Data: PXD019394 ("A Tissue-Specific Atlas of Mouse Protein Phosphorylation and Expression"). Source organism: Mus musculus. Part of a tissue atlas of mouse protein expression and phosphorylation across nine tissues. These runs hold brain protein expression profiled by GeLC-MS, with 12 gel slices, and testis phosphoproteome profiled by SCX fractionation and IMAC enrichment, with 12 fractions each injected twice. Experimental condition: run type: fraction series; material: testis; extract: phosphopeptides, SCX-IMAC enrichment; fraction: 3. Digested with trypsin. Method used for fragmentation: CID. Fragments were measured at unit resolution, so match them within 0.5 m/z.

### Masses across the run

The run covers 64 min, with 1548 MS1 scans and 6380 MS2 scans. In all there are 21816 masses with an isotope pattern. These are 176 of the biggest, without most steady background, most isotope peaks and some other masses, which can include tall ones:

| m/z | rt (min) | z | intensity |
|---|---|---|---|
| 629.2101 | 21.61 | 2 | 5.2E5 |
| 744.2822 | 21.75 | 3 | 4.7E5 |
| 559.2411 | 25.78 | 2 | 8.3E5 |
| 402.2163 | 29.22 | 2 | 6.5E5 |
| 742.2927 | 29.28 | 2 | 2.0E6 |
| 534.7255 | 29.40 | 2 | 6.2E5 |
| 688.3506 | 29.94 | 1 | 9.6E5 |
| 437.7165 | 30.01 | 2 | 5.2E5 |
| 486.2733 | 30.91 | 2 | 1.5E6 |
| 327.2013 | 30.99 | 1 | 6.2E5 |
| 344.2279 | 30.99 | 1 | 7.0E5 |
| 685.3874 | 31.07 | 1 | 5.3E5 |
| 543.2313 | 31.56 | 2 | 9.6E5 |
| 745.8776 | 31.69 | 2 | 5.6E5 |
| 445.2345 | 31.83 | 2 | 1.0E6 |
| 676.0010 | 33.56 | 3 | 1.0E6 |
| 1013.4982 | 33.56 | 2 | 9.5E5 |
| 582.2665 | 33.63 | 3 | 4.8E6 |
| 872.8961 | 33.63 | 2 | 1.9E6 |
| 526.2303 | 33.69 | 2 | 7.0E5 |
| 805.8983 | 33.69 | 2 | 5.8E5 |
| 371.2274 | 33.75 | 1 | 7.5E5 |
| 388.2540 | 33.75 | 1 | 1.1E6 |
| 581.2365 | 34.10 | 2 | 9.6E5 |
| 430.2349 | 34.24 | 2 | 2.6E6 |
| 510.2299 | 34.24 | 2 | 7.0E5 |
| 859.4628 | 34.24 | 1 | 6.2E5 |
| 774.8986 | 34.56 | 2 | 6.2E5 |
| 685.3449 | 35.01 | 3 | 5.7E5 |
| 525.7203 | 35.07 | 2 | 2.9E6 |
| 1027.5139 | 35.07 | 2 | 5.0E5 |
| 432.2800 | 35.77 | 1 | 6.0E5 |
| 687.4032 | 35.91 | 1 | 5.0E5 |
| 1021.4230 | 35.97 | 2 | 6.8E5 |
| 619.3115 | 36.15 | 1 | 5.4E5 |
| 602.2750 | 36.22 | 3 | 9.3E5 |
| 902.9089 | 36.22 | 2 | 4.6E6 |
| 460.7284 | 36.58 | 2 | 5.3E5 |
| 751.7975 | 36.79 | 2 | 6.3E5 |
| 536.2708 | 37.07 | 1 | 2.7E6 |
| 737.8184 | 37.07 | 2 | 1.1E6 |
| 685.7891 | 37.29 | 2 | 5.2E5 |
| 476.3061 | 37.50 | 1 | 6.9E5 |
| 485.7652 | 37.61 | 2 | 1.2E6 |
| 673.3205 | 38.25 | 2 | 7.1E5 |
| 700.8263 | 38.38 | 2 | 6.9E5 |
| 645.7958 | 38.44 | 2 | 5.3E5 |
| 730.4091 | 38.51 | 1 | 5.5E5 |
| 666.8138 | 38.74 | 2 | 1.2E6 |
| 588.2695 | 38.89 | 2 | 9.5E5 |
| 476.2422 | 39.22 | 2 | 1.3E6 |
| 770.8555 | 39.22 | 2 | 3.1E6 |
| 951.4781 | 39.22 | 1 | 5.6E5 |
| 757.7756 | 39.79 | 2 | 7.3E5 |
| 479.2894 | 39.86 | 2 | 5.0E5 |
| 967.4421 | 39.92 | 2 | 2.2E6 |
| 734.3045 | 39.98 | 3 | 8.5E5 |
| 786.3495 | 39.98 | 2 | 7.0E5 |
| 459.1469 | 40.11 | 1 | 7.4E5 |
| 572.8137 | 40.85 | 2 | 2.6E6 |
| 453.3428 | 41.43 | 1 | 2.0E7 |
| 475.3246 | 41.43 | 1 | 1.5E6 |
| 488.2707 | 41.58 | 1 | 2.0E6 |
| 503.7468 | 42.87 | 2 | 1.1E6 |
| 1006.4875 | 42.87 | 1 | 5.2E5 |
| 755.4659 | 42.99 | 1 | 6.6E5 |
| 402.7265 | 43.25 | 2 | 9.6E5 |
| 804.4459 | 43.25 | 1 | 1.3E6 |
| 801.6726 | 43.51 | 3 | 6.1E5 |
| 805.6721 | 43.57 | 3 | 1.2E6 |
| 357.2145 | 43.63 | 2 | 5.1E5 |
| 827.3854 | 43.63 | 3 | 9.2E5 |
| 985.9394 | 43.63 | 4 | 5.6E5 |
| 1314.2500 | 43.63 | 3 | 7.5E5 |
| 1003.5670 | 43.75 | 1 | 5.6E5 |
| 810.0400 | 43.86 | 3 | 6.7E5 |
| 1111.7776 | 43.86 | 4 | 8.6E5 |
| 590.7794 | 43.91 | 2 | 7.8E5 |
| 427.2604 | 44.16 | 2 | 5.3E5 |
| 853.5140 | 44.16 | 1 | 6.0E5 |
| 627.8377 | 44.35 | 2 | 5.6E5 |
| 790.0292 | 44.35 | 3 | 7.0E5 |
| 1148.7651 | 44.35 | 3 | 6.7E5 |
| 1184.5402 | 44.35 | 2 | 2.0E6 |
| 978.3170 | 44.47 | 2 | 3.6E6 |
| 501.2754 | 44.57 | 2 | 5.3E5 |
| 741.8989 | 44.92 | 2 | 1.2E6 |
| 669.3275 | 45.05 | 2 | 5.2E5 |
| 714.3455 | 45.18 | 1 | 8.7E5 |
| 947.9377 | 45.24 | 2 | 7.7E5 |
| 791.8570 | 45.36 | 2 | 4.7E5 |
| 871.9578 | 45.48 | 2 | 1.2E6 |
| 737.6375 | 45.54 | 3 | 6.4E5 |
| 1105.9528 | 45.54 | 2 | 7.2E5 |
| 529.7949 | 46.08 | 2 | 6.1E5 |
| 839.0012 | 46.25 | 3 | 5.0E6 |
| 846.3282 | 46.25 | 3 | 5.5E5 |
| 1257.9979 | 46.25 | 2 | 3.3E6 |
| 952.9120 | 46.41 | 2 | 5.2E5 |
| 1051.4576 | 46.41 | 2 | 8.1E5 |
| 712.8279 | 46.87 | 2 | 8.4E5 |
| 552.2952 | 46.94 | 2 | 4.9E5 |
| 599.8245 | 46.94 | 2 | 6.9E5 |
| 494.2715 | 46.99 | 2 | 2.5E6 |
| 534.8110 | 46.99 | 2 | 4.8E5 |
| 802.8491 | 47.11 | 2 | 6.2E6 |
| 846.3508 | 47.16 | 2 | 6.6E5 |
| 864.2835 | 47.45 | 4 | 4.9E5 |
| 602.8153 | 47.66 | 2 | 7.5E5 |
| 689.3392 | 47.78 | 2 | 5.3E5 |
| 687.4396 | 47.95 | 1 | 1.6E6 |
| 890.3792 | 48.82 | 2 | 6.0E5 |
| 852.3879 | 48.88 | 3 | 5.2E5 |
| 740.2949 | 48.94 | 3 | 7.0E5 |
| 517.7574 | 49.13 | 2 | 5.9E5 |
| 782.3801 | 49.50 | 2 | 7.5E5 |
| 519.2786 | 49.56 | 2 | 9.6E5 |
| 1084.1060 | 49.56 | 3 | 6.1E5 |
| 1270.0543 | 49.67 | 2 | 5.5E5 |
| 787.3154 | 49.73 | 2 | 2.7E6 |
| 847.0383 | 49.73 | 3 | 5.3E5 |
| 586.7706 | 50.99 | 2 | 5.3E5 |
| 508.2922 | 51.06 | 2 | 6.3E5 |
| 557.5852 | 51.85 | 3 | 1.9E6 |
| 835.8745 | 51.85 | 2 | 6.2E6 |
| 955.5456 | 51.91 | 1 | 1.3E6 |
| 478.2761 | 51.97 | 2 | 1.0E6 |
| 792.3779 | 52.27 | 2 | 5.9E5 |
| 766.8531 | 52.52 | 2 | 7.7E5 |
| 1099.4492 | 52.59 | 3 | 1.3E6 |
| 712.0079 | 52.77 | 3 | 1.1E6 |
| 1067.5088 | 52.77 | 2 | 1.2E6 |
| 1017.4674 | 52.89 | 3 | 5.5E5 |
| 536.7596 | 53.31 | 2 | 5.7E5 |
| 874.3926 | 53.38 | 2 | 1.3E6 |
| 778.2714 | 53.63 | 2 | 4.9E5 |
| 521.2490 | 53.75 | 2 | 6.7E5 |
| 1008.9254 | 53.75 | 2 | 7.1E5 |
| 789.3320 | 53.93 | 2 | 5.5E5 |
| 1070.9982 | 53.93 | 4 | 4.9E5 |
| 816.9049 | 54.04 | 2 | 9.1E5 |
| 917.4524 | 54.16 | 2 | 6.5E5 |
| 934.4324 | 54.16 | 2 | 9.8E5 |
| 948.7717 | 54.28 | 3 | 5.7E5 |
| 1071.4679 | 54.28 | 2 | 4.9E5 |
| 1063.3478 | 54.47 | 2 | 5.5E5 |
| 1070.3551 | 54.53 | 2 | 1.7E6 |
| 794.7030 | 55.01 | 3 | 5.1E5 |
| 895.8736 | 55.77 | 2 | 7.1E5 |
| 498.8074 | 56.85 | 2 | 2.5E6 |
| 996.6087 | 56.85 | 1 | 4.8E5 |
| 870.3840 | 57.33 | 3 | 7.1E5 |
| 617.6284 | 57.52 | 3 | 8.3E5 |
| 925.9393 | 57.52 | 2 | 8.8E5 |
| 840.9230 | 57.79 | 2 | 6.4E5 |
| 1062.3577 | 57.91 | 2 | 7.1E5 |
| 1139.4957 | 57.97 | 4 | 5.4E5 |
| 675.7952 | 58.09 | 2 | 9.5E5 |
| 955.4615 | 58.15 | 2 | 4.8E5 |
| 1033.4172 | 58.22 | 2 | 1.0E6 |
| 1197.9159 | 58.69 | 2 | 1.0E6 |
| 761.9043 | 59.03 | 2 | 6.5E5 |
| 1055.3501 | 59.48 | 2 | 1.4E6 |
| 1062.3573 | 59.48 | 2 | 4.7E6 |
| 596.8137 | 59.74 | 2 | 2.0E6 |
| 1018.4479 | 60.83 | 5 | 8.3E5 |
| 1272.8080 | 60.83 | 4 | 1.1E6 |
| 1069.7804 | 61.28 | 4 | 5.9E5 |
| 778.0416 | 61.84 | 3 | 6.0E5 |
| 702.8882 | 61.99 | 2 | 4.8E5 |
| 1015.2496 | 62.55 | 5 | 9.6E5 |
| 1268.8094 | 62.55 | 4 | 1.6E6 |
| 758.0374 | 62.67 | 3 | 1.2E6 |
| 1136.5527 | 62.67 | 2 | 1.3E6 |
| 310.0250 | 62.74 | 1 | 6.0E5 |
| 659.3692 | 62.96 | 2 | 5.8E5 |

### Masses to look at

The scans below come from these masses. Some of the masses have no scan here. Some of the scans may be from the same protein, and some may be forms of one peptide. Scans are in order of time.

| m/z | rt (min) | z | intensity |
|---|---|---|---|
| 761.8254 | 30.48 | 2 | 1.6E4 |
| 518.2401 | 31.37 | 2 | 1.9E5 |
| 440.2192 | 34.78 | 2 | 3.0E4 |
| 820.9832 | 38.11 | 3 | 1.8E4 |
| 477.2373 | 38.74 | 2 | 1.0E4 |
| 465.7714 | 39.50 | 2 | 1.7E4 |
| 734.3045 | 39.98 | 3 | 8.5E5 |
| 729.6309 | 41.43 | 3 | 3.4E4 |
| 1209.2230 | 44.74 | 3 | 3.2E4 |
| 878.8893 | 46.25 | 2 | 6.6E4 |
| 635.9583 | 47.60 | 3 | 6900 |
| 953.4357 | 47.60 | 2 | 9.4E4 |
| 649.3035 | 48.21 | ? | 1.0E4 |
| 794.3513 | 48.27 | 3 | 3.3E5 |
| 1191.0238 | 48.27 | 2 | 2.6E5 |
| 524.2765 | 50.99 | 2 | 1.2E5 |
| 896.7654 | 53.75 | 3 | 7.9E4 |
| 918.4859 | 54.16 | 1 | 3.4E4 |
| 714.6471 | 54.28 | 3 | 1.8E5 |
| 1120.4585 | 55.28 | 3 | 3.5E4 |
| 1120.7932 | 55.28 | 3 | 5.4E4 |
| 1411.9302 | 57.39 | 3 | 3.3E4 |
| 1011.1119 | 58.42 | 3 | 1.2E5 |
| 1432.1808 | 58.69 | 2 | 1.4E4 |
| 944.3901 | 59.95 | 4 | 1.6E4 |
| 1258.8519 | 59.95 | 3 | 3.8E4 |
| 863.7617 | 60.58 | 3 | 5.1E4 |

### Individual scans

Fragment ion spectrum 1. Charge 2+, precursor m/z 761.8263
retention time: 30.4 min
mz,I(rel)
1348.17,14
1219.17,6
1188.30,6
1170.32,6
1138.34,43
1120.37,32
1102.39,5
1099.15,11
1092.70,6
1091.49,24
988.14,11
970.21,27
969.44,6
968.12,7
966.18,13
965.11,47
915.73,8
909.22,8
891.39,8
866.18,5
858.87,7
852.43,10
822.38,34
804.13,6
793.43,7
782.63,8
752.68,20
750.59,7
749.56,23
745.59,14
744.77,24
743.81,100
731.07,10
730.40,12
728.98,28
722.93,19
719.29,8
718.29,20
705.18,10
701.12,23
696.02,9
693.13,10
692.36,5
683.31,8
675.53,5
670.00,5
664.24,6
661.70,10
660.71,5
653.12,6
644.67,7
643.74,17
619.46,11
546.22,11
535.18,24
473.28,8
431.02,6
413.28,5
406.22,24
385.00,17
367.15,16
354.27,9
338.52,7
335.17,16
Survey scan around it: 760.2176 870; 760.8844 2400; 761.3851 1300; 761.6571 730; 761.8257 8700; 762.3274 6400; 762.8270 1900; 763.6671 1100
Possible sequences:
- [Acetyl]-AATVGDGSGTEEAC[Carbamidomethyl]R | 99%
From: Heat shock factor 2-binding protein (Hsf2bp, Q9D4G2)
Fragment assignments:
ion	m/z
y_2	335.17
b_4-H2O	367.15
b_4	385.00
y_3	406.22
y_4	535.18
y_12(2+)	619.46
y_13-H2O(2+)	660.71
y_5	664.24
b_8-H2O	683.31
b_8	701.12
y_14(2+)	705.18
p-H2O(2+)	752.68
y_7-H2O	804.13
y_7	822.38
y_8-H2O	891.39
y_8	909.22
b_11-H2O	970.21
b_11	988.14
y_11	1138.34
b_13-H2O	1170.32
b_13	1188.30

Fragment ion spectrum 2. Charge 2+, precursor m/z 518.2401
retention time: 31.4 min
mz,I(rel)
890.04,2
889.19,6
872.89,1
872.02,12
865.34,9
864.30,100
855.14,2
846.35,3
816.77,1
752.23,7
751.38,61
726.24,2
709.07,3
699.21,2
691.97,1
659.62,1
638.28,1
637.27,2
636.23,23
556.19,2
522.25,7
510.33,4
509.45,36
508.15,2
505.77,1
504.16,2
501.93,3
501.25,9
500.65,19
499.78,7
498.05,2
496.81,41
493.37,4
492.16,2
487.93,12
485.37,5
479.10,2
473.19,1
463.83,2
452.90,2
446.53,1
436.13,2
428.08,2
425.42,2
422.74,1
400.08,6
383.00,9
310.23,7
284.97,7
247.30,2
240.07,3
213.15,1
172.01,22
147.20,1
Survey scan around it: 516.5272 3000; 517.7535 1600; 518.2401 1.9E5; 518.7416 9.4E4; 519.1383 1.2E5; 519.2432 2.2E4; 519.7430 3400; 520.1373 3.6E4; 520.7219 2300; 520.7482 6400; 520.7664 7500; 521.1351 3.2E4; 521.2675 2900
Possible sequences:
- [Carbamyl]-QIDNPDYK | 80%
From: Calreticulin (Calr, P14211), if the peptide is right
Fragment assignments:
ion	m/z
b_1	172.01
b_2	284.97
y_2	310.23
b_3-NH3	383.00
b_3	400.08
p-H2O(2+)	509.45
y_4	522.25
y_5	636.23
y_5 iso1	637.27
b_6-NH3	709.07
b_6	726.24
y_6	751.38
y_6 iso1	752.23
y_7-H2O	846.35
y_7	864.30
y_7 iso1	865.34
b_7	889.19
b_7 iso1	890.04

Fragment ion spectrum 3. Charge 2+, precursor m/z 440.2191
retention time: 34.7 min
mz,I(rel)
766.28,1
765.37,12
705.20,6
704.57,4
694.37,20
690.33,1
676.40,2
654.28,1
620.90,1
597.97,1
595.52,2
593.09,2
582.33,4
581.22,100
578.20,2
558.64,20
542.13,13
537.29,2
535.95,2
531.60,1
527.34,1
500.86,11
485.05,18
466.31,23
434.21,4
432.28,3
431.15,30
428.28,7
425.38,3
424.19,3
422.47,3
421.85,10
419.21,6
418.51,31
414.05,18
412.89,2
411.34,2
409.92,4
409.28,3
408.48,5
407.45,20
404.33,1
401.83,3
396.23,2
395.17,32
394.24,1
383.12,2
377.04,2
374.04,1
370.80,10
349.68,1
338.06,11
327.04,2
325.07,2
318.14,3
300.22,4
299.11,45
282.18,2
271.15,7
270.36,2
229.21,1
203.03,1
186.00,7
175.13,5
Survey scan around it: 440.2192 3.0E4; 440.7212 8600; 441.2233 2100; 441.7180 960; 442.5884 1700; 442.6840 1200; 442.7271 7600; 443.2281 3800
Possible sequences:
- [Carbamyl]-AAIDAGYR | 90%
From: Aldose reductase-related protein 2 (Akr1b8, P45377) (or a close relative)
Fragment assignments:
ion	m/z
y_1	175.13
b_2	186.00
a_3	271.15
b_3	299.11
y_2	338.06
y_3	395.17
b_4	414.05
p-H2O(2+)	431.15
y_4	466.31
b_5	485.05
b_6	542.13
y_5	581.22
y_5 iso1	582.33
y_6	694.37
b_7	705.20
y_7	765.37
y_7 iso1	766.28

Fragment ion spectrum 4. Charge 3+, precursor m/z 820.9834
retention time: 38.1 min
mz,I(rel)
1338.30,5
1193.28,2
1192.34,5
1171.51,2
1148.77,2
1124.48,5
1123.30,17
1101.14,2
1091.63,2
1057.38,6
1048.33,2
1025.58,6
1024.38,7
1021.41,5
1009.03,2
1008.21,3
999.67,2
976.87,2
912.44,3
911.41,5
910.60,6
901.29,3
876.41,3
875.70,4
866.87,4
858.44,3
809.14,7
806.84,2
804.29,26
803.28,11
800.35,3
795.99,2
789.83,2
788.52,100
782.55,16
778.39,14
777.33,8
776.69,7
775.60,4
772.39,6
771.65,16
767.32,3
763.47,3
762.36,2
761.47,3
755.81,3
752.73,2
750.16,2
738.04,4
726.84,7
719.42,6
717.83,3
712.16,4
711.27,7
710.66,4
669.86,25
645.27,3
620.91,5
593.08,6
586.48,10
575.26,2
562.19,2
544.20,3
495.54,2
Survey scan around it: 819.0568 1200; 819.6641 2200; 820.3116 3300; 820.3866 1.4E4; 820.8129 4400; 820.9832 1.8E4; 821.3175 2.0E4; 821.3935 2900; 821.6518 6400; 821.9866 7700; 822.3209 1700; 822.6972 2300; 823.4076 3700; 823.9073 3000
Possible sequences:
- RSS[Phospho]PDDGNDVS[Phospho]PYSLS[Phospho]PVSNK | 60%
- RS[Phospho]SPDDGNDVS[Phospho]PYSLS[Phospho]PVSNK | 15%
From: Fizzy-related protein homolog (Fzr1, Q9R1K5), if the peptide is right
Fragment assignments for the first candidate:
ion	m/z
y_5	544.20
y_10(2+)	586.48
y_11-H3PO4(2+)	620.91
b_12-H3PO4(2+)	645.27
y_11(2+)	669.86
y_6	711.27
y_12(2+)	719.42
b_13-H3PO4(2+)	726.84
b_7-NH3	778.39
p-H3PO4(3+)	788.52
b_9	1024.38
b_9 iso1	1025.58
b_10	1123.30
b_10 iso1	1124.48
y_10	1171.51
b_11-H3PO4	1192.34
b_11-H3PO4 iso1	1193.28

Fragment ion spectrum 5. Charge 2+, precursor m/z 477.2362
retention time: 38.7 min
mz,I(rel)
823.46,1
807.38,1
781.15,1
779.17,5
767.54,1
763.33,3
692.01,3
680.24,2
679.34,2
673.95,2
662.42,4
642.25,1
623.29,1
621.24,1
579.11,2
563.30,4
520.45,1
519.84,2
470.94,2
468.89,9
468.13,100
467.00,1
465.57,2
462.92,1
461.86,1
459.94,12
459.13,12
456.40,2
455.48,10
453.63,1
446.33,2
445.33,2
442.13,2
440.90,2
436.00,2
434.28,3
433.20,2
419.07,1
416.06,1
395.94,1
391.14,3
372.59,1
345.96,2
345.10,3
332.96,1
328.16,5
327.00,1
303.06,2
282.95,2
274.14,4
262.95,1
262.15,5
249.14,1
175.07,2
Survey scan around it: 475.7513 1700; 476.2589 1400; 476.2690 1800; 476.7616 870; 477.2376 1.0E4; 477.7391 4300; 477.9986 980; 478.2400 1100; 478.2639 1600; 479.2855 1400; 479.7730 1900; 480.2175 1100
Possible sequences:
- [Carbamyl]-FTVETASR | 90%
From: DNA topoisomerase 2-alpha (Top2a, Q01320)
Fragment assignments:
ion	m/z
y_1	175.07
y_2	262.15
b_2-H2O	274.14
b_3	391.14
y_4	434.28
p-H2O(2+)	468.13
y_5	563.30
y_6	662.42
y_7	763.33
b_7	779.17

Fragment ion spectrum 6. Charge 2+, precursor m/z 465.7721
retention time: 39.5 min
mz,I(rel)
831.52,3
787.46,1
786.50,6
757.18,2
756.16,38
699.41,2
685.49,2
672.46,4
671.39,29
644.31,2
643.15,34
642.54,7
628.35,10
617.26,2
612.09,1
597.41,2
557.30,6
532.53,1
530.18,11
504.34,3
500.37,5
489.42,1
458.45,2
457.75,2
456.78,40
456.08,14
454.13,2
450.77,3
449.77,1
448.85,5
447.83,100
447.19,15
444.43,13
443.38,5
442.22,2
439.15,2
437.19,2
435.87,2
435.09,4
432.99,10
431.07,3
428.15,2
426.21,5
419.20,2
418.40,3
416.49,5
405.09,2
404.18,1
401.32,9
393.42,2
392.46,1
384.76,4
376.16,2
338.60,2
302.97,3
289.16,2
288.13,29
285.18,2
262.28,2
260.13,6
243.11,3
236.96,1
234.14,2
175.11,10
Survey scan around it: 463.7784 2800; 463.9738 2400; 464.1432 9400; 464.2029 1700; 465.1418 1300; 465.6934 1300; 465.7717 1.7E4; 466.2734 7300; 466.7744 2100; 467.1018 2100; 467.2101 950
Possible sequences:
- [Carbamyl]-TSAQVLIR | 90%
From: Aldose reductase-related protein 2 (Akr1b8, P45377)
Fragment assignments:
ion	m/z
y_1	175.11
y_2	288.13
b_3	302.97
y_3	401.32
b_4	431.07
p-H2O(2+)	456.78
y_4	500.37
b_5	530.18
y_5	628.35
b_6	643.15
b_6 iso1	644.31
b_7	756.16
b_7 iso1	757.18
y_7	786.50
y_7 iso1	787.46

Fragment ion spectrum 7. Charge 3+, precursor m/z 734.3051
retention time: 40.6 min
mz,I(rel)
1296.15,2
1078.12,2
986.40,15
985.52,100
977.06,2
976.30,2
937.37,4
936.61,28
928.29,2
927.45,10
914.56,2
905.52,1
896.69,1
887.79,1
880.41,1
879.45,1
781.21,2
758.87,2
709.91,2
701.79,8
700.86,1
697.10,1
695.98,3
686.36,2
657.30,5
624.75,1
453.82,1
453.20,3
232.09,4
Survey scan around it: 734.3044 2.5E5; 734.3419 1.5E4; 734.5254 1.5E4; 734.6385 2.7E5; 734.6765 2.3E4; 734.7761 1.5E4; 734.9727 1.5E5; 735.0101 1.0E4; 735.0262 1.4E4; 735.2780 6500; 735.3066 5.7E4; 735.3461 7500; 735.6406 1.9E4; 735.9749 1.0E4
Possible sequences: no confident match

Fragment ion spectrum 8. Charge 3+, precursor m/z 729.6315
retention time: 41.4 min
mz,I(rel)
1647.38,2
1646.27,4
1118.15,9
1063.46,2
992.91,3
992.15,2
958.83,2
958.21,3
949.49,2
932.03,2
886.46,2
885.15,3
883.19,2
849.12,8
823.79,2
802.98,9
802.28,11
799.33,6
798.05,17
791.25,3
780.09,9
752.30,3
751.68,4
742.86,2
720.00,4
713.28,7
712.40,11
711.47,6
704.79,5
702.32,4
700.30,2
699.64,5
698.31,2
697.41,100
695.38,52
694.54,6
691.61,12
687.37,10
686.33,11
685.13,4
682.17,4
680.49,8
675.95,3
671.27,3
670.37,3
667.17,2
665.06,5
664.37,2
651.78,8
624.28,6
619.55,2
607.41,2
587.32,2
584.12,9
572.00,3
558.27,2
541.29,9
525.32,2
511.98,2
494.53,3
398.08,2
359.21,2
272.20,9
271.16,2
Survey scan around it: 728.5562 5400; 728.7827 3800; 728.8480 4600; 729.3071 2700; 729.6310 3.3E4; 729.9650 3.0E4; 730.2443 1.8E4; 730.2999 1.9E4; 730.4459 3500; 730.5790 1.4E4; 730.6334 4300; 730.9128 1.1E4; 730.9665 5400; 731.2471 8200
Possible sequences:
- SSS[Phospho]EITLSEC[Carbamidomethyl]DVEEPGDPR | 45%
- SS[Phospho]SEITLSEC[Carbamidomethyl]DVEEPGDPR | 35%
- S[Phospho]SSEITLSEC[Carbamidomethyl]DVEEPGDPR | 15%
From: Signal-induced proliferation-associated 1-like protein 3 (Sipa1l3, G3X9J0)
Fragment assignments for the first candidate:
ion	m/z
y_5(2+)	271.16
y_2	272.20
y_5	541.29
b_5	584.12
b_6-H3PO4	587.32
y_11(2+)	651.78
b_6-H2O	667.17
y_6	670.37
b_6	685.13
y_12(2+)	695.38
p-H3PO4(3+)	697.41
b_7-H3PO4	700.30
y_13(2+)	752.30
y_7	799.33
y_14(2+)	802.28
b_17-H2O(2+)	949.49

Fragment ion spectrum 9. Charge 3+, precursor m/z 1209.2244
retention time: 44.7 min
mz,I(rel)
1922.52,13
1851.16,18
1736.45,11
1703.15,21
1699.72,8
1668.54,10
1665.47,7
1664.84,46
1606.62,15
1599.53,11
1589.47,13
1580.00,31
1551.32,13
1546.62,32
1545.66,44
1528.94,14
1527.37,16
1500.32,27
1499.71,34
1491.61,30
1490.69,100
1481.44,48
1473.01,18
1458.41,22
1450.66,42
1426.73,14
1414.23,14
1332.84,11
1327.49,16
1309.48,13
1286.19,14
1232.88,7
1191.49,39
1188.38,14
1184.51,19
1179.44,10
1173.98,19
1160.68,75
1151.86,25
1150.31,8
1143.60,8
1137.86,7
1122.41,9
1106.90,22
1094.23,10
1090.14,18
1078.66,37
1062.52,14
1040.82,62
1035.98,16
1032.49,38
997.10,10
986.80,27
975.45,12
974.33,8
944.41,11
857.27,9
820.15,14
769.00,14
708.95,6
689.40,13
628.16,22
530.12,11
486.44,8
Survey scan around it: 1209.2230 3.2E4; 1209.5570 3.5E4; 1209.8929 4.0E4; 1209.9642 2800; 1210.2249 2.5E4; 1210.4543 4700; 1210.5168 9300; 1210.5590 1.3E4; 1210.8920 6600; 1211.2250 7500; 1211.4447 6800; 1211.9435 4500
Possible sequences:
- VLSQTVPSSGTNGVSMPADC[Carbamidomethyl]TGPATS[Phospho]VSPENLTQR | 50%
- VLSQTVPSSGTNGVSMPADC[Carbamidomethyl]TGPATSVS[Phospho]PENLTQR | 20%
- VLSQTVPSSGTNGVSMPADC[Carbamidomethyl]TGPAT[Phospho]SVSPENLTQR | 15%
From: Ran-binding protein 3 (Ranbp3, Q9CT10)
Fragment assignments for the first candidate:
ion	m/z
y_14(2+)	769.00
y_7 or b_18(2+)	857.27
y_8	944.41
y_19(2+)	1040.82
y_20(2+)	1106.90
b_23(2+)	1122.41
a_12	1143.60
y_21(2+)	1150.31
b_14	1327.49
b_27-H2O(2+)	1332.84
y_29-H3PO4(2+) or y_28(2+)	1450.66
y_29-H2O(2+)	1490.69
y_29(2+)	1499.71
b_16	1545.66
b_16 iso1	1546.62
y_31(2+)	1599.53
y_16-H3PO4	1699.72

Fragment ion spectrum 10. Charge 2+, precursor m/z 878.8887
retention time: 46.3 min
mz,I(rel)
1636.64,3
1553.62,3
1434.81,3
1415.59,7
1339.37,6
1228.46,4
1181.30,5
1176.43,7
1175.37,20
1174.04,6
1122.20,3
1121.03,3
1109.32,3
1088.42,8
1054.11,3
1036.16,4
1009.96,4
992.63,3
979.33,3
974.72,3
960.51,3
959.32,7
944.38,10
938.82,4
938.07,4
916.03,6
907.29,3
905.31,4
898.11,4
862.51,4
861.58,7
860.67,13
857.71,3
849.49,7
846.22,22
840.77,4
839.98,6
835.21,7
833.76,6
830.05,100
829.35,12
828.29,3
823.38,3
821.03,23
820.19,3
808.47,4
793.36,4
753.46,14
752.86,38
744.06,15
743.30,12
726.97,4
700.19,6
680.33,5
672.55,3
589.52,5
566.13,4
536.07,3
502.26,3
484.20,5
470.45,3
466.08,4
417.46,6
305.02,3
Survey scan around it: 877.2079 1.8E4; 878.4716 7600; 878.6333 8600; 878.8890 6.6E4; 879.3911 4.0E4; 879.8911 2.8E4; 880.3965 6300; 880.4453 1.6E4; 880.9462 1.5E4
Possible sequences:
- AT[Phospho]PTMSEESPLDLTGK | 98%
From: Signal-induced proliferation-associated 1-like protein 3 (Sipa1l3, G3X9J0)
Fragment assignments:
ion	m/z
y_3	305.02
b_5-H3PO4	484.20
b_7-H3PO4	700.19
y_7	743.30
y_14(2+)	752.86
b_8-H3PO4	829.35
p-H3PO4(2+)	830.05
y_9	959.32
y_9 iso1	960.51
y_10	1088.42
y_11	1175.37
y_11 iso1	1176.43
b_12	1339.37
b_14	1553.62

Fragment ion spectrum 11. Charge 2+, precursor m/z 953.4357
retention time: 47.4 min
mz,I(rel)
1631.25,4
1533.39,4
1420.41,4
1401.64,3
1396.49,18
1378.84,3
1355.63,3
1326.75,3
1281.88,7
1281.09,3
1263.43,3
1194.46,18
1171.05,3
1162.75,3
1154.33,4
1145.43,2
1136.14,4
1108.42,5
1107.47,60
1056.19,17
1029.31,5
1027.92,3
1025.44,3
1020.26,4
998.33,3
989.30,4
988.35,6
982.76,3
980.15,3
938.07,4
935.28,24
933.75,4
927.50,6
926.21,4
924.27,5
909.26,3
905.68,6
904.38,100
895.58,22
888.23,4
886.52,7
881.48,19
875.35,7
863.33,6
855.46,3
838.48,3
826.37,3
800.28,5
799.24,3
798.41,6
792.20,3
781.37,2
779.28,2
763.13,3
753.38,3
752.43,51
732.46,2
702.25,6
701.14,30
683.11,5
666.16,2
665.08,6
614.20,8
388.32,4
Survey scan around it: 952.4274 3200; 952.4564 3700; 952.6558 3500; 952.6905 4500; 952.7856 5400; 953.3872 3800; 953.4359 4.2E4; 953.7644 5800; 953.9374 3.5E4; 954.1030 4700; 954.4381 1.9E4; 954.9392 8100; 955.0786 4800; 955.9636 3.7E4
Possible sequences:
- GVS[Phospho]WDSSPEEPGPLLQK | 98%
From: Inositol 1,4,5-triphosphate receptor associated 1 (Irag1, Q9WUX5)
Fragment assignments:
ion	m/z
y_3	388.32
b_6-H3PO4	614.20
b_7-H3PO4	701.14
b_7-H3PO4 iso1	702.25
y_7	752.43
y_7 iso1	753.38
b_7-H2O	781.37
b_8-H3PO4	798.41
y_15-H3PO4(2+)	826.37
y_8-H2O	863.33
y_15(2+)	875.35
y_8	881.48
p-H3PO4(2+)	904.38
b_9-H3PO4	927.50
b_9	1025.44
b_10-H3PO4	1056.19
y_10	1107.47
y_10 iso1	1108.42
b_10	1154.33
y_11	1194.46
y_13	1396.49
b_14-H3PO4	1420.41

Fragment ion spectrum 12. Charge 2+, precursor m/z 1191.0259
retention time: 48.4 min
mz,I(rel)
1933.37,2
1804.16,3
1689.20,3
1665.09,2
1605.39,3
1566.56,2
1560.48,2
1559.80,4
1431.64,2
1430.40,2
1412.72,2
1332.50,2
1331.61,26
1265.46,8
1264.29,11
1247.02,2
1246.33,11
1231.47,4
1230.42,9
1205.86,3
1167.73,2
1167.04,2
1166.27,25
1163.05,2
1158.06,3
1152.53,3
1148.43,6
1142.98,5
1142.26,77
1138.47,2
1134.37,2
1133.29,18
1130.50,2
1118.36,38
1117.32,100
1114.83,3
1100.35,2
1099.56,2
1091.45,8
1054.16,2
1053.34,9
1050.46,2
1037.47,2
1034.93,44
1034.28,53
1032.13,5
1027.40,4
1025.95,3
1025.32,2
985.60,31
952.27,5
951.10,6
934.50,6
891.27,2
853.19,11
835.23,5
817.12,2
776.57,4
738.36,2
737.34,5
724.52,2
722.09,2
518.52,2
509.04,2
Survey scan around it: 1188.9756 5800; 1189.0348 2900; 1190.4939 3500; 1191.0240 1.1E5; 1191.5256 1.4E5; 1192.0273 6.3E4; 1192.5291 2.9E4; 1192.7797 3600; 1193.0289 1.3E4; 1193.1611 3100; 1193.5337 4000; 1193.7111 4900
Possible sequences:
- SLIPS[Phospho]DEEVTLPEDEESGQAR | 95%
- S[Phospho]LIPSDEEVTLPEDEESGQAR | 5%
From: Dynein axonemal heavy chain 8 (Dnah8, Q91XQ0)
Fragment assignments for the first candidate:
ion	m/z
b_8-H3PO4	853.19
y_8	891.27
b_8	951.10
y_18-H3PO4(2+) or y_17(2+)	985.60
y_18-H2O(2+)	1025.32
b_9-H2O	1032.13
y_18(2+)	1034.28
b_9	1050.46
b_10-H3PO4	1053.34
b_10-H3PO4 iso1	1054.16
y_19(2+)	1091.45
y_10	1117.32
y_10 iso1	1118.36
b_10-H2O	1133.29
b_10-H2O iso1	1134.37
p-H3PO4(2+)	1142.26
b_11-H3PO4	1166.27
y_11	1230.42
y_11 iso1	1231.47
b_11-H2O	1246.33
b_11	1264.29
b_11 iso1	1265.46
y_12	1331.61
y_12 iso1	1332.50
b_14	1605.39

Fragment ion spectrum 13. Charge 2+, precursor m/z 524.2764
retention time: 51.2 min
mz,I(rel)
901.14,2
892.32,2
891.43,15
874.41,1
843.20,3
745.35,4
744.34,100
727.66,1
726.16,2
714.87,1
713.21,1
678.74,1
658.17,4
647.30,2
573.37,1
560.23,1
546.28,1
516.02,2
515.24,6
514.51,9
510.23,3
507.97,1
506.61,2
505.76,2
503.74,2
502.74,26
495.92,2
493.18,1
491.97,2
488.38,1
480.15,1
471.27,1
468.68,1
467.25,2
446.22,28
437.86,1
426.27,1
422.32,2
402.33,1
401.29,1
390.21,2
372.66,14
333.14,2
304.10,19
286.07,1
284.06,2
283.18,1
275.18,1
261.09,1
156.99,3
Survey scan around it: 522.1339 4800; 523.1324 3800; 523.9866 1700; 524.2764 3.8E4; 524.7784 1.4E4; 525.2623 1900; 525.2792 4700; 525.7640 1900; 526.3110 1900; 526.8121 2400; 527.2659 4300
Possible sequences:
- [Carbamyl]-LFPSGLDQK | 85%
From: Calreticulin (Calr, P14211)
Fragment assignments:
ion	m/z
b_1	156.99
b_2	304.10
y_7(2+)	372.66
y_8(2+)	446.22
p-H2O(2+)	515.24
y_6	647.30
y_7	744.34
y_8	891.43
y_8 iso1	892.32

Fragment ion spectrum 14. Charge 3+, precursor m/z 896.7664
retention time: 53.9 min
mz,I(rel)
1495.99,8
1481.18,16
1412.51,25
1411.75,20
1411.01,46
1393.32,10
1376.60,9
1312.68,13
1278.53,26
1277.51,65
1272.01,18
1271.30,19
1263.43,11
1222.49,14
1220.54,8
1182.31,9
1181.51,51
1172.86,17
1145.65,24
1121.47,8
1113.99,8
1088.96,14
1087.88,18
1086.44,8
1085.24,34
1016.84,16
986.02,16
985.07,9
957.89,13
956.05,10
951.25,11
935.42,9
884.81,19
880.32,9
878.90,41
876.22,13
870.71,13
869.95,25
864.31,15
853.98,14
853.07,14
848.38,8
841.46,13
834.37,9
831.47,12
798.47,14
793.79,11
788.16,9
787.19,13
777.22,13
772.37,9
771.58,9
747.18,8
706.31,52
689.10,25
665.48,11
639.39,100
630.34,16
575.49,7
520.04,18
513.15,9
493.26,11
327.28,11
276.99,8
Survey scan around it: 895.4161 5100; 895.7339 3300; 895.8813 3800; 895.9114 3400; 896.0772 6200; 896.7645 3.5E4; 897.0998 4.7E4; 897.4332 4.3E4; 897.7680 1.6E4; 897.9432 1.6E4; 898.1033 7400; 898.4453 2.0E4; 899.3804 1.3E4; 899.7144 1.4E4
Possible sequences:
- NVIPDT[Phospho]PPSTPLVPSQTSSEWDIK | 45%
- NVIPDTPPST[Phospho]PLVPSQTSSEWDIK | 30%
- NVIPDTPPS[Phospho]TPLVPSQTSSEWDIK | 20%
From: A kinase anchor protein 11 (Akap11, E9Q777)
Fragment assignments for the first candidate:
ion	m/z
b_3	327.28
y_11(2+)	639.39
y_12(2+)	689.10
b_13(2+)	706.31
y_6	777.22
y_14(2+)	793.79
b_15(2+)	798.47
y_16-H2O(2+)	878.90
b_19-H3PO4(2+)	951.25
y_18(2+)	985.07
b_10-NH3	1085.24
y_21(2+)	1181.51
b_23-H3PO4(2+)	1222.49
b_23(2+)	1272.01
y_11	1277.51
y_11 iso1	1278.53
b_12	1312.68
y_12	1376.60
b_13	1411.75

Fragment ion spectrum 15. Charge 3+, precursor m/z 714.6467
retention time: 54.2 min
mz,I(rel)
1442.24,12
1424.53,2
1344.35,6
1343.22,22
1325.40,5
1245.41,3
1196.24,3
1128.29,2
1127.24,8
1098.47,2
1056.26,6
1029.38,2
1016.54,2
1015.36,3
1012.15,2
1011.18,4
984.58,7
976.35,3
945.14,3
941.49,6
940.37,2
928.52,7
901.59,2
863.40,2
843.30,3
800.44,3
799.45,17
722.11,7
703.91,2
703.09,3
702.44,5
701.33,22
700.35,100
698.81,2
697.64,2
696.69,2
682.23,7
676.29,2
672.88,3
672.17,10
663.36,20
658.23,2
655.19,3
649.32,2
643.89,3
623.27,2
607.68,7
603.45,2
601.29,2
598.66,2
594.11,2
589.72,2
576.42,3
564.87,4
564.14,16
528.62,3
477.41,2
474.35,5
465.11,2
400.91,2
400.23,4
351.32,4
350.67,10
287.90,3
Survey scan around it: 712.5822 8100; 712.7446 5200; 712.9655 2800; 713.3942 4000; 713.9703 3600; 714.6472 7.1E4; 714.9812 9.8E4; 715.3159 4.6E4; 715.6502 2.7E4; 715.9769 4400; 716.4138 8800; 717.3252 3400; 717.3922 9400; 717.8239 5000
Possible sequences:
- LEVTS[Phospho]DSEDASEVPEWLR | 50%
- LEVT[Phospho]SDSEDASEVPEWLR | 30%
- LEVTSDS[Phospho]EDASEVPEWLR | 15%
From: Kinesin family member 13B (Kif13b, A0A286YCV9)
Fragment assignments for the first candidate:
ion	m/z
y_5(2+)	350.67
y_6(2+)	400.23
y_3	474.35
b_9(2+)	528.62
b_10(2+)	564.14
b_11-H2O(2+)	598.66
b_11(2+)	607.68
b_12-H3PO4(2+)	623.27
b_12-H2O(2+)	663.36
b_12(2+)	672.17
y_5	700.35
y_5 iso1	701.33
y_6	799.45
y_6 iso1	800.44
b_8-H3PO4	843.30
y_16-H3PO4(2+)	901.59
y_7	928.52
b_17(2+)	984.58
b_10-H3PO4	1029.38
b_9	1056.26
b_10	1127.24
b_10 iso1	1128.29
b_12-H3PO4	1245.41
b_12	1343.22
b_12 iso1	1344.35
b_13	1442.24

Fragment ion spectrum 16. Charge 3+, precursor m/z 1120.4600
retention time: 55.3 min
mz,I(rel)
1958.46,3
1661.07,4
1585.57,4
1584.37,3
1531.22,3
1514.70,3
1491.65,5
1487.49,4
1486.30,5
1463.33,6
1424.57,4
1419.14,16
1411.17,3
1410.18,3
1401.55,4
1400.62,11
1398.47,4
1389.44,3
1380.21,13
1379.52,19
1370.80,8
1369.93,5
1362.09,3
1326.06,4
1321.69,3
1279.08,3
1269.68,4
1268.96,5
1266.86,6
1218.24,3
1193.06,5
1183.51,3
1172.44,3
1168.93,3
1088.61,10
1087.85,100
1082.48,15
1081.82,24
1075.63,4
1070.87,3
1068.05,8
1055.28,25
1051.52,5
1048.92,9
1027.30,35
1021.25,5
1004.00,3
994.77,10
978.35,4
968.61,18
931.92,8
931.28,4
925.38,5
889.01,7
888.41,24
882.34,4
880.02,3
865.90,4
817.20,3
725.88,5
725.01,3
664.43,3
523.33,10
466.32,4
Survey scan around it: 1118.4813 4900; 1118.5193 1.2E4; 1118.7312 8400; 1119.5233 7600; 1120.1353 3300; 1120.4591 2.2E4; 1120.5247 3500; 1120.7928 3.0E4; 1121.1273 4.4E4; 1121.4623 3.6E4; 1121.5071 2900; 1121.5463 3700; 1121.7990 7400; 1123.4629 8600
Possible sequences:
- S[Phospho]LPGS[Phospho]PEFLHQAC[Carbamidomethyl]PFMGC[Carbamidomethyl]EESLSDGPPPR | 99%
From: Dual specificity testis-specific protein kinase 2 (Tesk2, Q8VCT9)
Fragment assignments:
ion	m/z
y_4	466.32
y_5	523.33
b_15-H3PO4(2+)	865.90
y_16(2+)	888.41
y_9	925.38
b_16-H3PO4(2+)	931.28
y_17(2+)	968.61
y_18(2+)	1004.00
y_27(3+)	1027.30
y_19(2+)	1068.05
p-H3PO4(3+)	1087.85
b_20-H3PO4(2+)	1168.93
y_11	1183.51
y_21(2+)	1193.06
b_20(2+)	1218.24
y_22(2+)	1266.86
b_22-H3PO4(2+)	1268.96
b_24-H3PO4(2+)	1369.93
y_24(2+)	1379.52
b_25-H3PO4(2+)	1398.47
y_13	1400.62
y_13 iso1	1401.55
b_24-H2O(2+)	1410.18
b_24(2+)	1419.14
b_12	1424.57
y_25(2+)	1463.33

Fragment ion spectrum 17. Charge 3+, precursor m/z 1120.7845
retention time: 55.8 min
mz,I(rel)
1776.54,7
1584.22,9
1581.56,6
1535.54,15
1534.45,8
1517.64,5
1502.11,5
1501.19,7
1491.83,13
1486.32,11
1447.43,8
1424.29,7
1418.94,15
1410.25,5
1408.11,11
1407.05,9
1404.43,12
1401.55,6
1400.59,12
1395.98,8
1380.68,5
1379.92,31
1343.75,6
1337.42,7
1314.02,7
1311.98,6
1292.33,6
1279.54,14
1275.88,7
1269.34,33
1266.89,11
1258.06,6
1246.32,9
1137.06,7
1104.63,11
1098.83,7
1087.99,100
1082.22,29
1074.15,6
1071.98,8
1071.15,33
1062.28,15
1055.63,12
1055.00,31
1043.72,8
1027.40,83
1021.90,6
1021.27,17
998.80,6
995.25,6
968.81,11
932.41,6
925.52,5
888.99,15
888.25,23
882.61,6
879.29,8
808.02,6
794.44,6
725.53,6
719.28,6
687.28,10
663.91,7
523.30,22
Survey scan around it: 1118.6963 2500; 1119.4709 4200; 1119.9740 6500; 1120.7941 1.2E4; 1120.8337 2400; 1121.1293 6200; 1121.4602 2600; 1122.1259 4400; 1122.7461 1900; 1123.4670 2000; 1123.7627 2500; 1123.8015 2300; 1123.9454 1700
Compared with scan 16, this peptide measures about 0.97 Da heavier. The peaks in common include that scan's y_5, y_9, y_13, y_17(2+), y_22(2+), y_24(2+) and y_27(3+).
Possible sequences:
- S[Phospho]LPGS[Phospho]PEFLHQ[Deamidated]AC[Carbamidomethyl]PFMGC[Carbamidomethyl]EESLSDGPPPR | 75%
- S[Phospho]LPGS[Phospho]PEFLHQAC[Carbamidomethyl]PFMGC[Carbamidomethyl]EESLSDGPPPR as its M+1 isotope | 10%
From: Dual specificity testis-specific protein kinase 2 (Tesk2, Q8VCT9)
Fragment assignments for the first candidate:
ion	m/z
y_5	523.30
y_7	725.53
y_16(2+) or y_23(3+)	888.25
y_9	925.52
y_17(2+)	968.81
y_27(3+)	1027.40
p-H3PO4(3+)	1087.99
y_20(2+)	1137.06
y_22-H2O(2+)	1258.06
y_22(2+)	1266.89
b_22-H3PO4(2+)	1269.34
b_11-NH3	1337.42
y_12	1343.75
y_24(2+)	1379.92
y_13	1400.59
y_13 iso1	1401.55
b_26-H3PO4(2+)	1447.43
y_27-H3PO4(2+) or y_26(2+)	1491.83

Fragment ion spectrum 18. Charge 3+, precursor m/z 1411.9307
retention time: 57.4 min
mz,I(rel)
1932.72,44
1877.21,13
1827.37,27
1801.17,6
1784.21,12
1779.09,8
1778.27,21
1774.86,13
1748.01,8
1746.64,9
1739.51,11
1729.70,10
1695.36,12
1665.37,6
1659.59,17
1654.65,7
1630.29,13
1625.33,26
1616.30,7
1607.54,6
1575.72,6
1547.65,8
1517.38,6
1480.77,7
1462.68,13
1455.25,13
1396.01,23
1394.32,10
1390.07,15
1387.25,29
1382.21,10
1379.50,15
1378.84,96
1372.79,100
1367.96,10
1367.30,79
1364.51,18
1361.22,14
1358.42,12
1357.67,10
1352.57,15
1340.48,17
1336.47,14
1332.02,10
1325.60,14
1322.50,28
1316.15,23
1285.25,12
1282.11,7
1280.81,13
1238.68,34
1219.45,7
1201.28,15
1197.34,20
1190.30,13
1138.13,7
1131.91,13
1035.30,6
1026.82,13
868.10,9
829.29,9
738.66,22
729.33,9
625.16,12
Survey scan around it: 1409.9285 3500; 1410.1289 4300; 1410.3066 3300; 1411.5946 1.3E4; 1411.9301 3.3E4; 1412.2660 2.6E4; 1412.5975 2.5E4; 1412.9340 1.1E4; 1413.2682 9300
Possible sequences:
- TS[Phospho]PLTS[Phospho]PTNC[Carbamidomethyl]SHGGLSPSMLDYDTENLNSEEIYSSLR as its M+1 isotope | 35%
- TS[Phospho]PLTSPTNC[Carbamidomethyl]SHGGLS[Phospho]PSMLDYDTENLNSEEIYSSLR as its M+1 isotope | 15%
- TS[Phospho]PLTSPTNC[Carbamidomethyl]S[Phospho]HGGLSPSMLDYDTENLNSEEIYSSLR as its M+1 isotope | 10%
- TS[Phospho]PLTSPT[Phospho]NC[Carbamidomethyl]SHGGLSPSMLDYDTENLNSEEIYSSLR as its M+1 isotope | 5%
From: CLIP-associating protein 1 (Clasp1, A0A087WNW8), if the peptide is right
Fragment assignments for the first candidate:
ion	m/z
y_5	625.16
y_20(2+)	1190.30
y_10	1197.34
b_10-H2O	1201.28
y_21(2+)	1238.68
y_22(2+)	1282.11
y_35(3+)	1322.50
b_24(2+)	1340.48
y_24(2+)	1367.30
p-H3PO4(3+)	1378.84
y_25(2+) or b_25-H2O(2+)	1396.01
y_26-H2O(2+)	1455.25
b_28(2+)	1575.72
y_14	1654.65
b_16-H3PO4	1659.59
y_30(2+)	1695.36
b_31(2+)	1748.01
y_32-H3PO4(2+)	1778.27
y_32(2+)	1827.37
y_16	1932.72

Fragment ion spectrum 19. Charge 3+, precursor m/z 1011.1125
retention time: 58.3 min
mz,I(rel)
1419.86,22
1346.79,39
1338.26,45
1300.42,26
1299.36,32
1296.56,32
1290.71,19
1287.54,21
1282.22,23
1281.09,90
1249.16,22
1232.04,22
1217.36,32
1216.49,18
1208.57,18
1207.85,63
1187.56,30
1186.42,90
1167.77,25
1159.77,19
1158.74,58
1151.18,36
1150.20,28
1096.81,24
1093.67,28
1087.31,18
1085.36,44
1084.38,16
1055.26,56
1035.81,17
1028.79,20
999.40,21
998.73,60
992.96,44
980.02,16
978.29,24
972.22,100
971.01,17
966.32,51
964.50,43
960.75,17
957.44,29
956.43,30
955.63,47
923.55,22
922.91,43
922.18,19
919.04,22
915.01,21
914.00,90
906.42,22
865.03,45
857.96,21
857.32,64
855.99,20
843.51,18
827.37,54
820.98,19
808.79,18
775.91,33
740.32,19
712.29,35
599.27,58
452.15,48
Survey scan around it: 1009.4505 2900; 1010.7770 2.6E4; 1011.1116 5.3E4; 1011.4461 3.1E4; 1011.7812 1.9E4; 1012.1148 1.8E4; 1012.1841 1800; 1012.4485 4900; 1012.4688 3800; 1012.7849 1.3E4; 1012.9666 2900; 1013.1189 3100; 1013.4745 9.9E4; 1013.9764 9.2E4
Possible sequences:
- GIST[Phospho]PERTPS[Phospho]PVDAYLTEEDLFNYR as its M+1 isotope | 50%
- GIST[Phospho]PERT[Phospho]PSPVDAYLTEEDLFNYR as its M+1 isotope | 20%
- GIS[Phospho]TPERTPS[Phospho]PVDAYLTEEDLFNYR as its M+1 isotope | 10%
- GIST[Phospho]PERTPSPVDAY[Phospho]LTEEDLFNYR as its M+1 isotope | 5%
From: MYCBP-associated protein (Mycbpap, Q5SUV2)
Fragment assignments for the first candidate:
ion	m/z
y_3	452.15
y_4	599.27
y_5	712.29
b_13-H2O(2+)	740.32
b_14-H2O(2+)	775.91
y_6	827.37
y_21(3+)	865.03
b_16-H2O(2+) or y_15-H2O(2+)	914.00
y_15(2+) or b_16(2+)	922.91
b_17-H2O(2+)	964.50
p-H3PO4(3+)	978.29
y_17(2+)	1055.26
y_8	1085.36
b_21-H3PO4(2+)	1167.77
y_9 or b_10	1186.42
b_21(2+)	1216.49
b_22-H2O(2+)	1281.09
y_21-H2O(2+)	1287.54
y_21(2+)	1296.56
y_22-H3PO4(2+) or b_23-H2O(2+)	1338.26

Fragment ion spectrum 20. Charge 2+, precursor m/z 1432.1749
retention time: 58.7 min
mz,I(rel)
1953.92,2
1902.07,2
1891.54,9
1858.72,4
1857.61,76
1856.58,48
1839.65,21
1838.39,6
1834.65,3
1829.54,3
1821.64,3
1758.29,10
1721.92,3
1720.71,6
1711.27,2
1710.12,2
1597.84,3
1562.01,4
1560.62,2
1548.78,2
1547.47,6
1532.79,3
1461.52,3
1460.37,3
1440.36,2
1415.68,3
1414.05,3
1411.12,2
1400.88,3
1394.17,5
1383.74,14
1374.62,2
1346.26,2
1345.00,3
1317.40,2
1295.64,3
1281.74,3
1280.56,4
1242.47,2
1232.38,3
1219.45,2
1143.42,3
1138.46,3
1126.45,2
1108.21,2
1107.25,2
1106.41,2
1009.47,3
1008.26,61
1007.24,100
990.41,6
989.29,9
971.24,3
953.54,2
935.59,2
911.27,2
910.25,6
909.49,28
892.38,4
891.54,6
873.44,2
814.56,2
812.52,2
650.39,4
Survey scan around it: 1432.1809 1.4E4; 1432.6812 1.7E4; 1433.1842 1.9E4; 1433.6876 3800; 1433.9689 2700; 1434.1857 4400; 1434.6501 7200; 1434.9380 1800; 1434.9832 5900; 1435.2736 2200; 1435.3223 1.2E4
Possible sequences:
- EAEALLQSMGLTTDSPIVPPPMS[Phospho]PSSK | 70%
- EAEALLQSMGLTTDSPIVPPPMSPS[Phospho]SK | 10%
- EAEALLQSMGLTTDSPIVPPPMSPSS[Phospho]K | 10%
From: Cytoplasmic dynein 1 intermediate chain 2 (Dync1i2, O88487)
Fragment assignments for the first candidate:
ion	m/z
y_9-H3PO4	909.49
y_9-H2O	989.29
y_9	1007.24
y_9 iso1	1008.26
y_10	1106.41
b_11	1143.42
y_11	1219.45
b_14	1460.37
b_14 iso1	1461.52
b_15	1547.47
y_16	1720.71
b_18-NH3	1839.65
b_18	1856.58
b_19	1953.92

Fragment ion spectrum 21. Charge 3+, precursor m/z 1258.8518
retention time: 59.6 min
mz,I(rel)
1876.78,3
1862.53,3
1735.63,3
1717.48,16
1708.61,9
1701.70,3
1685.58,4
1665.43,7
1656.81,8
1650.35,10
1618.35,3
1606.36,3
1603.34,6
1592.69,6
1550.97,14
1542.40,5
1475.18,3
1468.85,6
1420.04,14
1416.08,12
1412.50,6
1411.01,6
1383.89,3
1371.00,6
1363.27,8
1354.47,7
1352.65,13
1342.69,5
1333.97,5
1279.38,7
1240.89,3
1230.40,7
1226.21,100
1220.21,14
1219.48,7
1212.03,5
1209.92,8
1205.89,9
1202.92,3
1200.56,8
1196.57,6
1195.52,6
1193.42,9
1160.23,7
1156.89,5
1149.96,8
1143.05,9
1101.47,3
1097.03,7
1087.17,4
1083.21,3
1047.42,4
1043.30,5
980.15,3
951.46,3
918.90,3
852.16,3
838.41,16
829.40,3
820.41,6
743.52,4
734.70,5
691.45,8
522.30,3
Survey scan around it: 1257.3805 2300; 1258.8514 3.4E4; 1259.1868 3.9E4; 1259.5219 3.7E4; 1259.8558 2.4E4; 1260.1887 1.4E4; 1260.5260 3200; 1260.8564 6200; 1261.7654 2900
Possible sequences:
- FTVDLDS[Phospho]DEDFS[Phospho]GLDEKDEDEDFLPLDATPPK | 90%
From: DNA topoisomerase 2-alpha (Top2a, Q01320)
Fragment assignments:
ion	m/z
b_6	691.45
y_8-H2O	820.41
y_8	838.41
y_9	951.46
y_17(2+)	980.15
y_29(3+)	1143.05
y_21(2+)	1205.89
p-H3PO4(3+)	1226.21
y_12	1342.69
y_24-H3PO4(2+)	1352.65
b_23(2+)	1412.50
b_24-H3PO4(2+)	1420.04
y_27-H3PO4(2+)	1550.97
b_28-H3PO4(2+)	1618.35
y_28(2+)	1656.81
y_29-H3PO4(2+)	1665.43
b_29-H2O(2+)	1708.61
b_30-H3PO4(2+) or b_29(2+)	1717.48

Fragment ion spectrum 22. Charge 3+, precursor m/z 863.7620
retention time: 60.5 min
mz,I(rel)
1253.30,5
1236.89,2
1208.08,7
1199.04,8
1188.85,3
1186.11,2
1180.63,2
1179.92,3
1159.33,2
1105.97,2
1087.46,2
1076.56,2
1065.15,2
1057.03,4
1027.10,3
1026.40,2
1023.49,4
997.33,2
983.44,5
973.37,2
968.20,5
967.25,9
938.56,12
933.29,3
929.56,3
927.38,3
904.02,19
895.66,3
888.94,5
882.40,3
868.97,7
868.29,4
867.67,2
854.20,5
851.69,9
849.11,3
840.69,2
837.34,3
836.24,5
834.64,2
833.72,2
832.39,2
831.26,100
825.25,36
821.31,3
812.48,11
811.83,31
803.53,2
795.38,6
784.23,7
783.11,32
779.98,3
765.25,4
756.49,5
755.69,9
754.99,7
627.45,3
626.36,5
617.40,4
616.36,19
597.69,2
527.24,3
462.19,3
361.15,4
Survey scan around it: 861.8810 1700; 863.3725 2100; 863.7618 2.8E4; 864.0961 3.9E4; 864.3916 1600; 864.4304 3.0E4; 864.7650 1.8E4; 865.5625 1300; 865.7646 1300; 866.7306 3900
Possible sequences:
- VLANEVGEDVNIQQLLAS[Phospho]PGTWR | 99%
From: Coiled-coil domain-containing protein 13 (Ccdc13, D3YV10)
Fragment assignments:
ion	m/z
y_2	361.15
y_3	462.19
b_5	527.24
y_5	616.36
y_5 iso1	617.40
b_6	626.36
b_14(2+)	755.69
y_6-H2O	765.25
y_6	783.11
y_6 iso1	784.23
b_15(2+)	811.83
p-H3PO4(3+)	831.26
y_7-H2O	836.24
y_7-H2O iso1	837.34
y_7	854.20
b_16(2+)	868.29
b_17(2+)	904.02
b_9	927.38
b_18-H3PO4(2+)	938.56
y_8	967.25
y_8 iso1	968.20
b_10	1026.40
y_21(2+)	1188.85
b_22-H2O(2+)	1199.04
b_22(2+)	1208.08

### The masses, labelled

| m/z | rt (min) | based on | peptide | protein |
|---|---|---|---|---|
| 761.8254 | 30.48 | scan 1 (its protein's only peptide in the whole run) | [Acetyl]-AATVGDGSGTEEAC[Carbamidomethyl]R | Hsf2bp (rests on one peptide) |
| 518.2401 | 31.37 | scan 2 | [Carbamyl]-QIDNPDYK (uncertain) | Calr, if the peptide is right |
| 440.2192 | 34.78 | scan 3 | [Carbamyl]-AAIDAGYR | Akr1b8 (or a close relative) |
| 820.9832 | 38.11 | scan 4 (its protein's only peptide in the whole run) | RSS[Phospho]PDDGNDVS[Phospho]PYSLS[Phospho]PVSNK (uncertain) | Fzr1, if the peptide is right (rests on one peptide) |
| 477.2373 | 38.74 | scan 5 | [Carbamyl]-FTVETASR | Top2a |
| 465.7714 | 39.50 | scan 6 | [Carbamyl]-TSAQVLIR | Akr1b8 |
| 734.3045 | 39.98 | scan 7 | unknown | - |
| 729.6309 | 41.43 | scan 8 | SSS[Phospho]EITLSEC[Carbamidomethyl]DVEEPGDPR (site uncertain) | Sipa1l3 |
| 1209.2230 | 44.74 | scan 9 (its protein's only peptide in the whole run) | VLSQTVPSSGTNGVSMPADC[Carbamidomethyl]TGPATS[Phospho]VSPENLTQR (site uncertain) | Ranbp3 (rests on one peptide) |
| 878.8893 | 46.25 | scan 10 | AT[Phospho]PTMSEESPLDLTGK | Sipa1l3 |
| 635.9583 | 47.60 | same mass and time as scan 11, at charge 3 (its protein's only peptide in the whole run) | GVS[Phospho]WDSSPEEPGPLLQK | Irag1 (rests on one peptide) |
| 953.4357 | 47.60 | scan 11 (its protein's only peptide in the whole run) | GVS[Phospho]WDSSPEEPGPLLQK | Irag1 (rests on one peptide) |
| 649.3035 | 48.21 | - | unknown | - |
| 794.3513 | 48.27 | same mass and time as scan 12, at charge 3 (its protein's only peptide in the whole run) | SLIPS[Phospho]DEEVTLPEDEESGQAR (site uncertain) | Dnah8 (rests on one peptide) |
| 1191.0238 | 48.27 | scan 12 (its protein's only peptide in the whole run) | SLIPS[Phospho]DEEVTLPEDEESGQAR (site uncertain) | Dnah8 (rests on one peptide) |
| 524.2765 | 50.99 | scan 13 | [Carbamyl]-LFPSGLDQK | Calr |
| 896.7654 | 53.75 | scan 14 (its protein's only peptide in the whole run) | NVIPDT[Phospho]PPSTPLVPSQTSSEWDIK (site uncertain) | Akap11 (rests on one peptide) |
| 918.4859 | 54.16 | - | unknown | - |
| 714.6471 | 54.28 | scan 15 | LEVTS[Phospho]DSEDASEVPEWLR (site uncertain) | Kif13b |
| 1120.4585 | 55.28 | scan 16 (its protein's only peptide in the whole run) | S[Phospho]LPGS[Phospho]PEFLHQAC[Carbamidomethyl]PFMGC[Carbamidomethyl]EESLSDGPPPR | Tesk2 (rests on one peptide) |
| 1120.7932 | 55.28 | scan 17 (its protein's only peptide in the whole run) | S[Phospho]LPGS[Phospho]PEFLHQ[Deamidated]AC[Carbamidomethyl]PFMGC[Carbamidomethyl]EESLSDGPPPR (uncertain) | Tesk2 (rests on one peptide) |
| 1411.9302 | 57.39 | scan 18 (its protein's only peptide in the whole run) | TS[Phospho]PLTS[Phospho]PTNC[Carbamidomethyl]SHGGLSPSMLDYDTENLNSEEIYSSLR as its M+1 isotope (only a guess) | Clasp1, if the peptide is right (rests on one peptide) |
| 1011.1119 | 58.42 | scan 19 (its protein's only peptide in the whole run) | GIST[Phospho]PERTPS[Phospho]PVDAYLTEEDLFNYR as its M+1 isotope (site uncertain) | Mycbpap (rests on one peptide) |
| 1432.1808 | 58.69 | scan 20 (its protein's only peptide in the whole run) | EAEALLQSMGLTTDSPIVPPPMS[Phospho]PSSK (site uncertain) | Dync1i2 (rests on one peptide) |
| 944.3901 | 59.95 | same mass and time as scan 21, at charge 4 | FTVDLDS[Phospho]DEDFS[Phospho]GLDEKDEDEDFLPLDATPPK | Top2a |
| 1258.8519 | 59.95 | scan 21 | FTVDLDS[Phospho]DEDFS[Phospho]GLDEKDEDEDFLPLDATPPK | Top2a |
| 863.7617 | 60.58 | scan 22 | VLANEVGEDVNIQQLLAS[Phospho]PGTWR | Ccdc13 |

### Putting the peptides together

- Scans 3 and 6: 2 peptides of Aldose reductase-related protein 2 (Akr1b8, P45377). These scans cover residues 34-41 and 244-251 of its 316 residues. 1 of the peptides could also come from a close relative.
- Scans 5 and 21: 2 peptides of DNA topoisomerase 2-alpha (Top2a, Q01320). These scans cover residues 176-183 and 1322-1353 of its 1528 residues.
- Scans 8 and 10: 2 peptides of Signal-induced proliferation-associated 1-like protein 3 (Sipa1l3, G3X9J0). These scans cover residues 164-182 and 1697-1712 of its 1776 residues.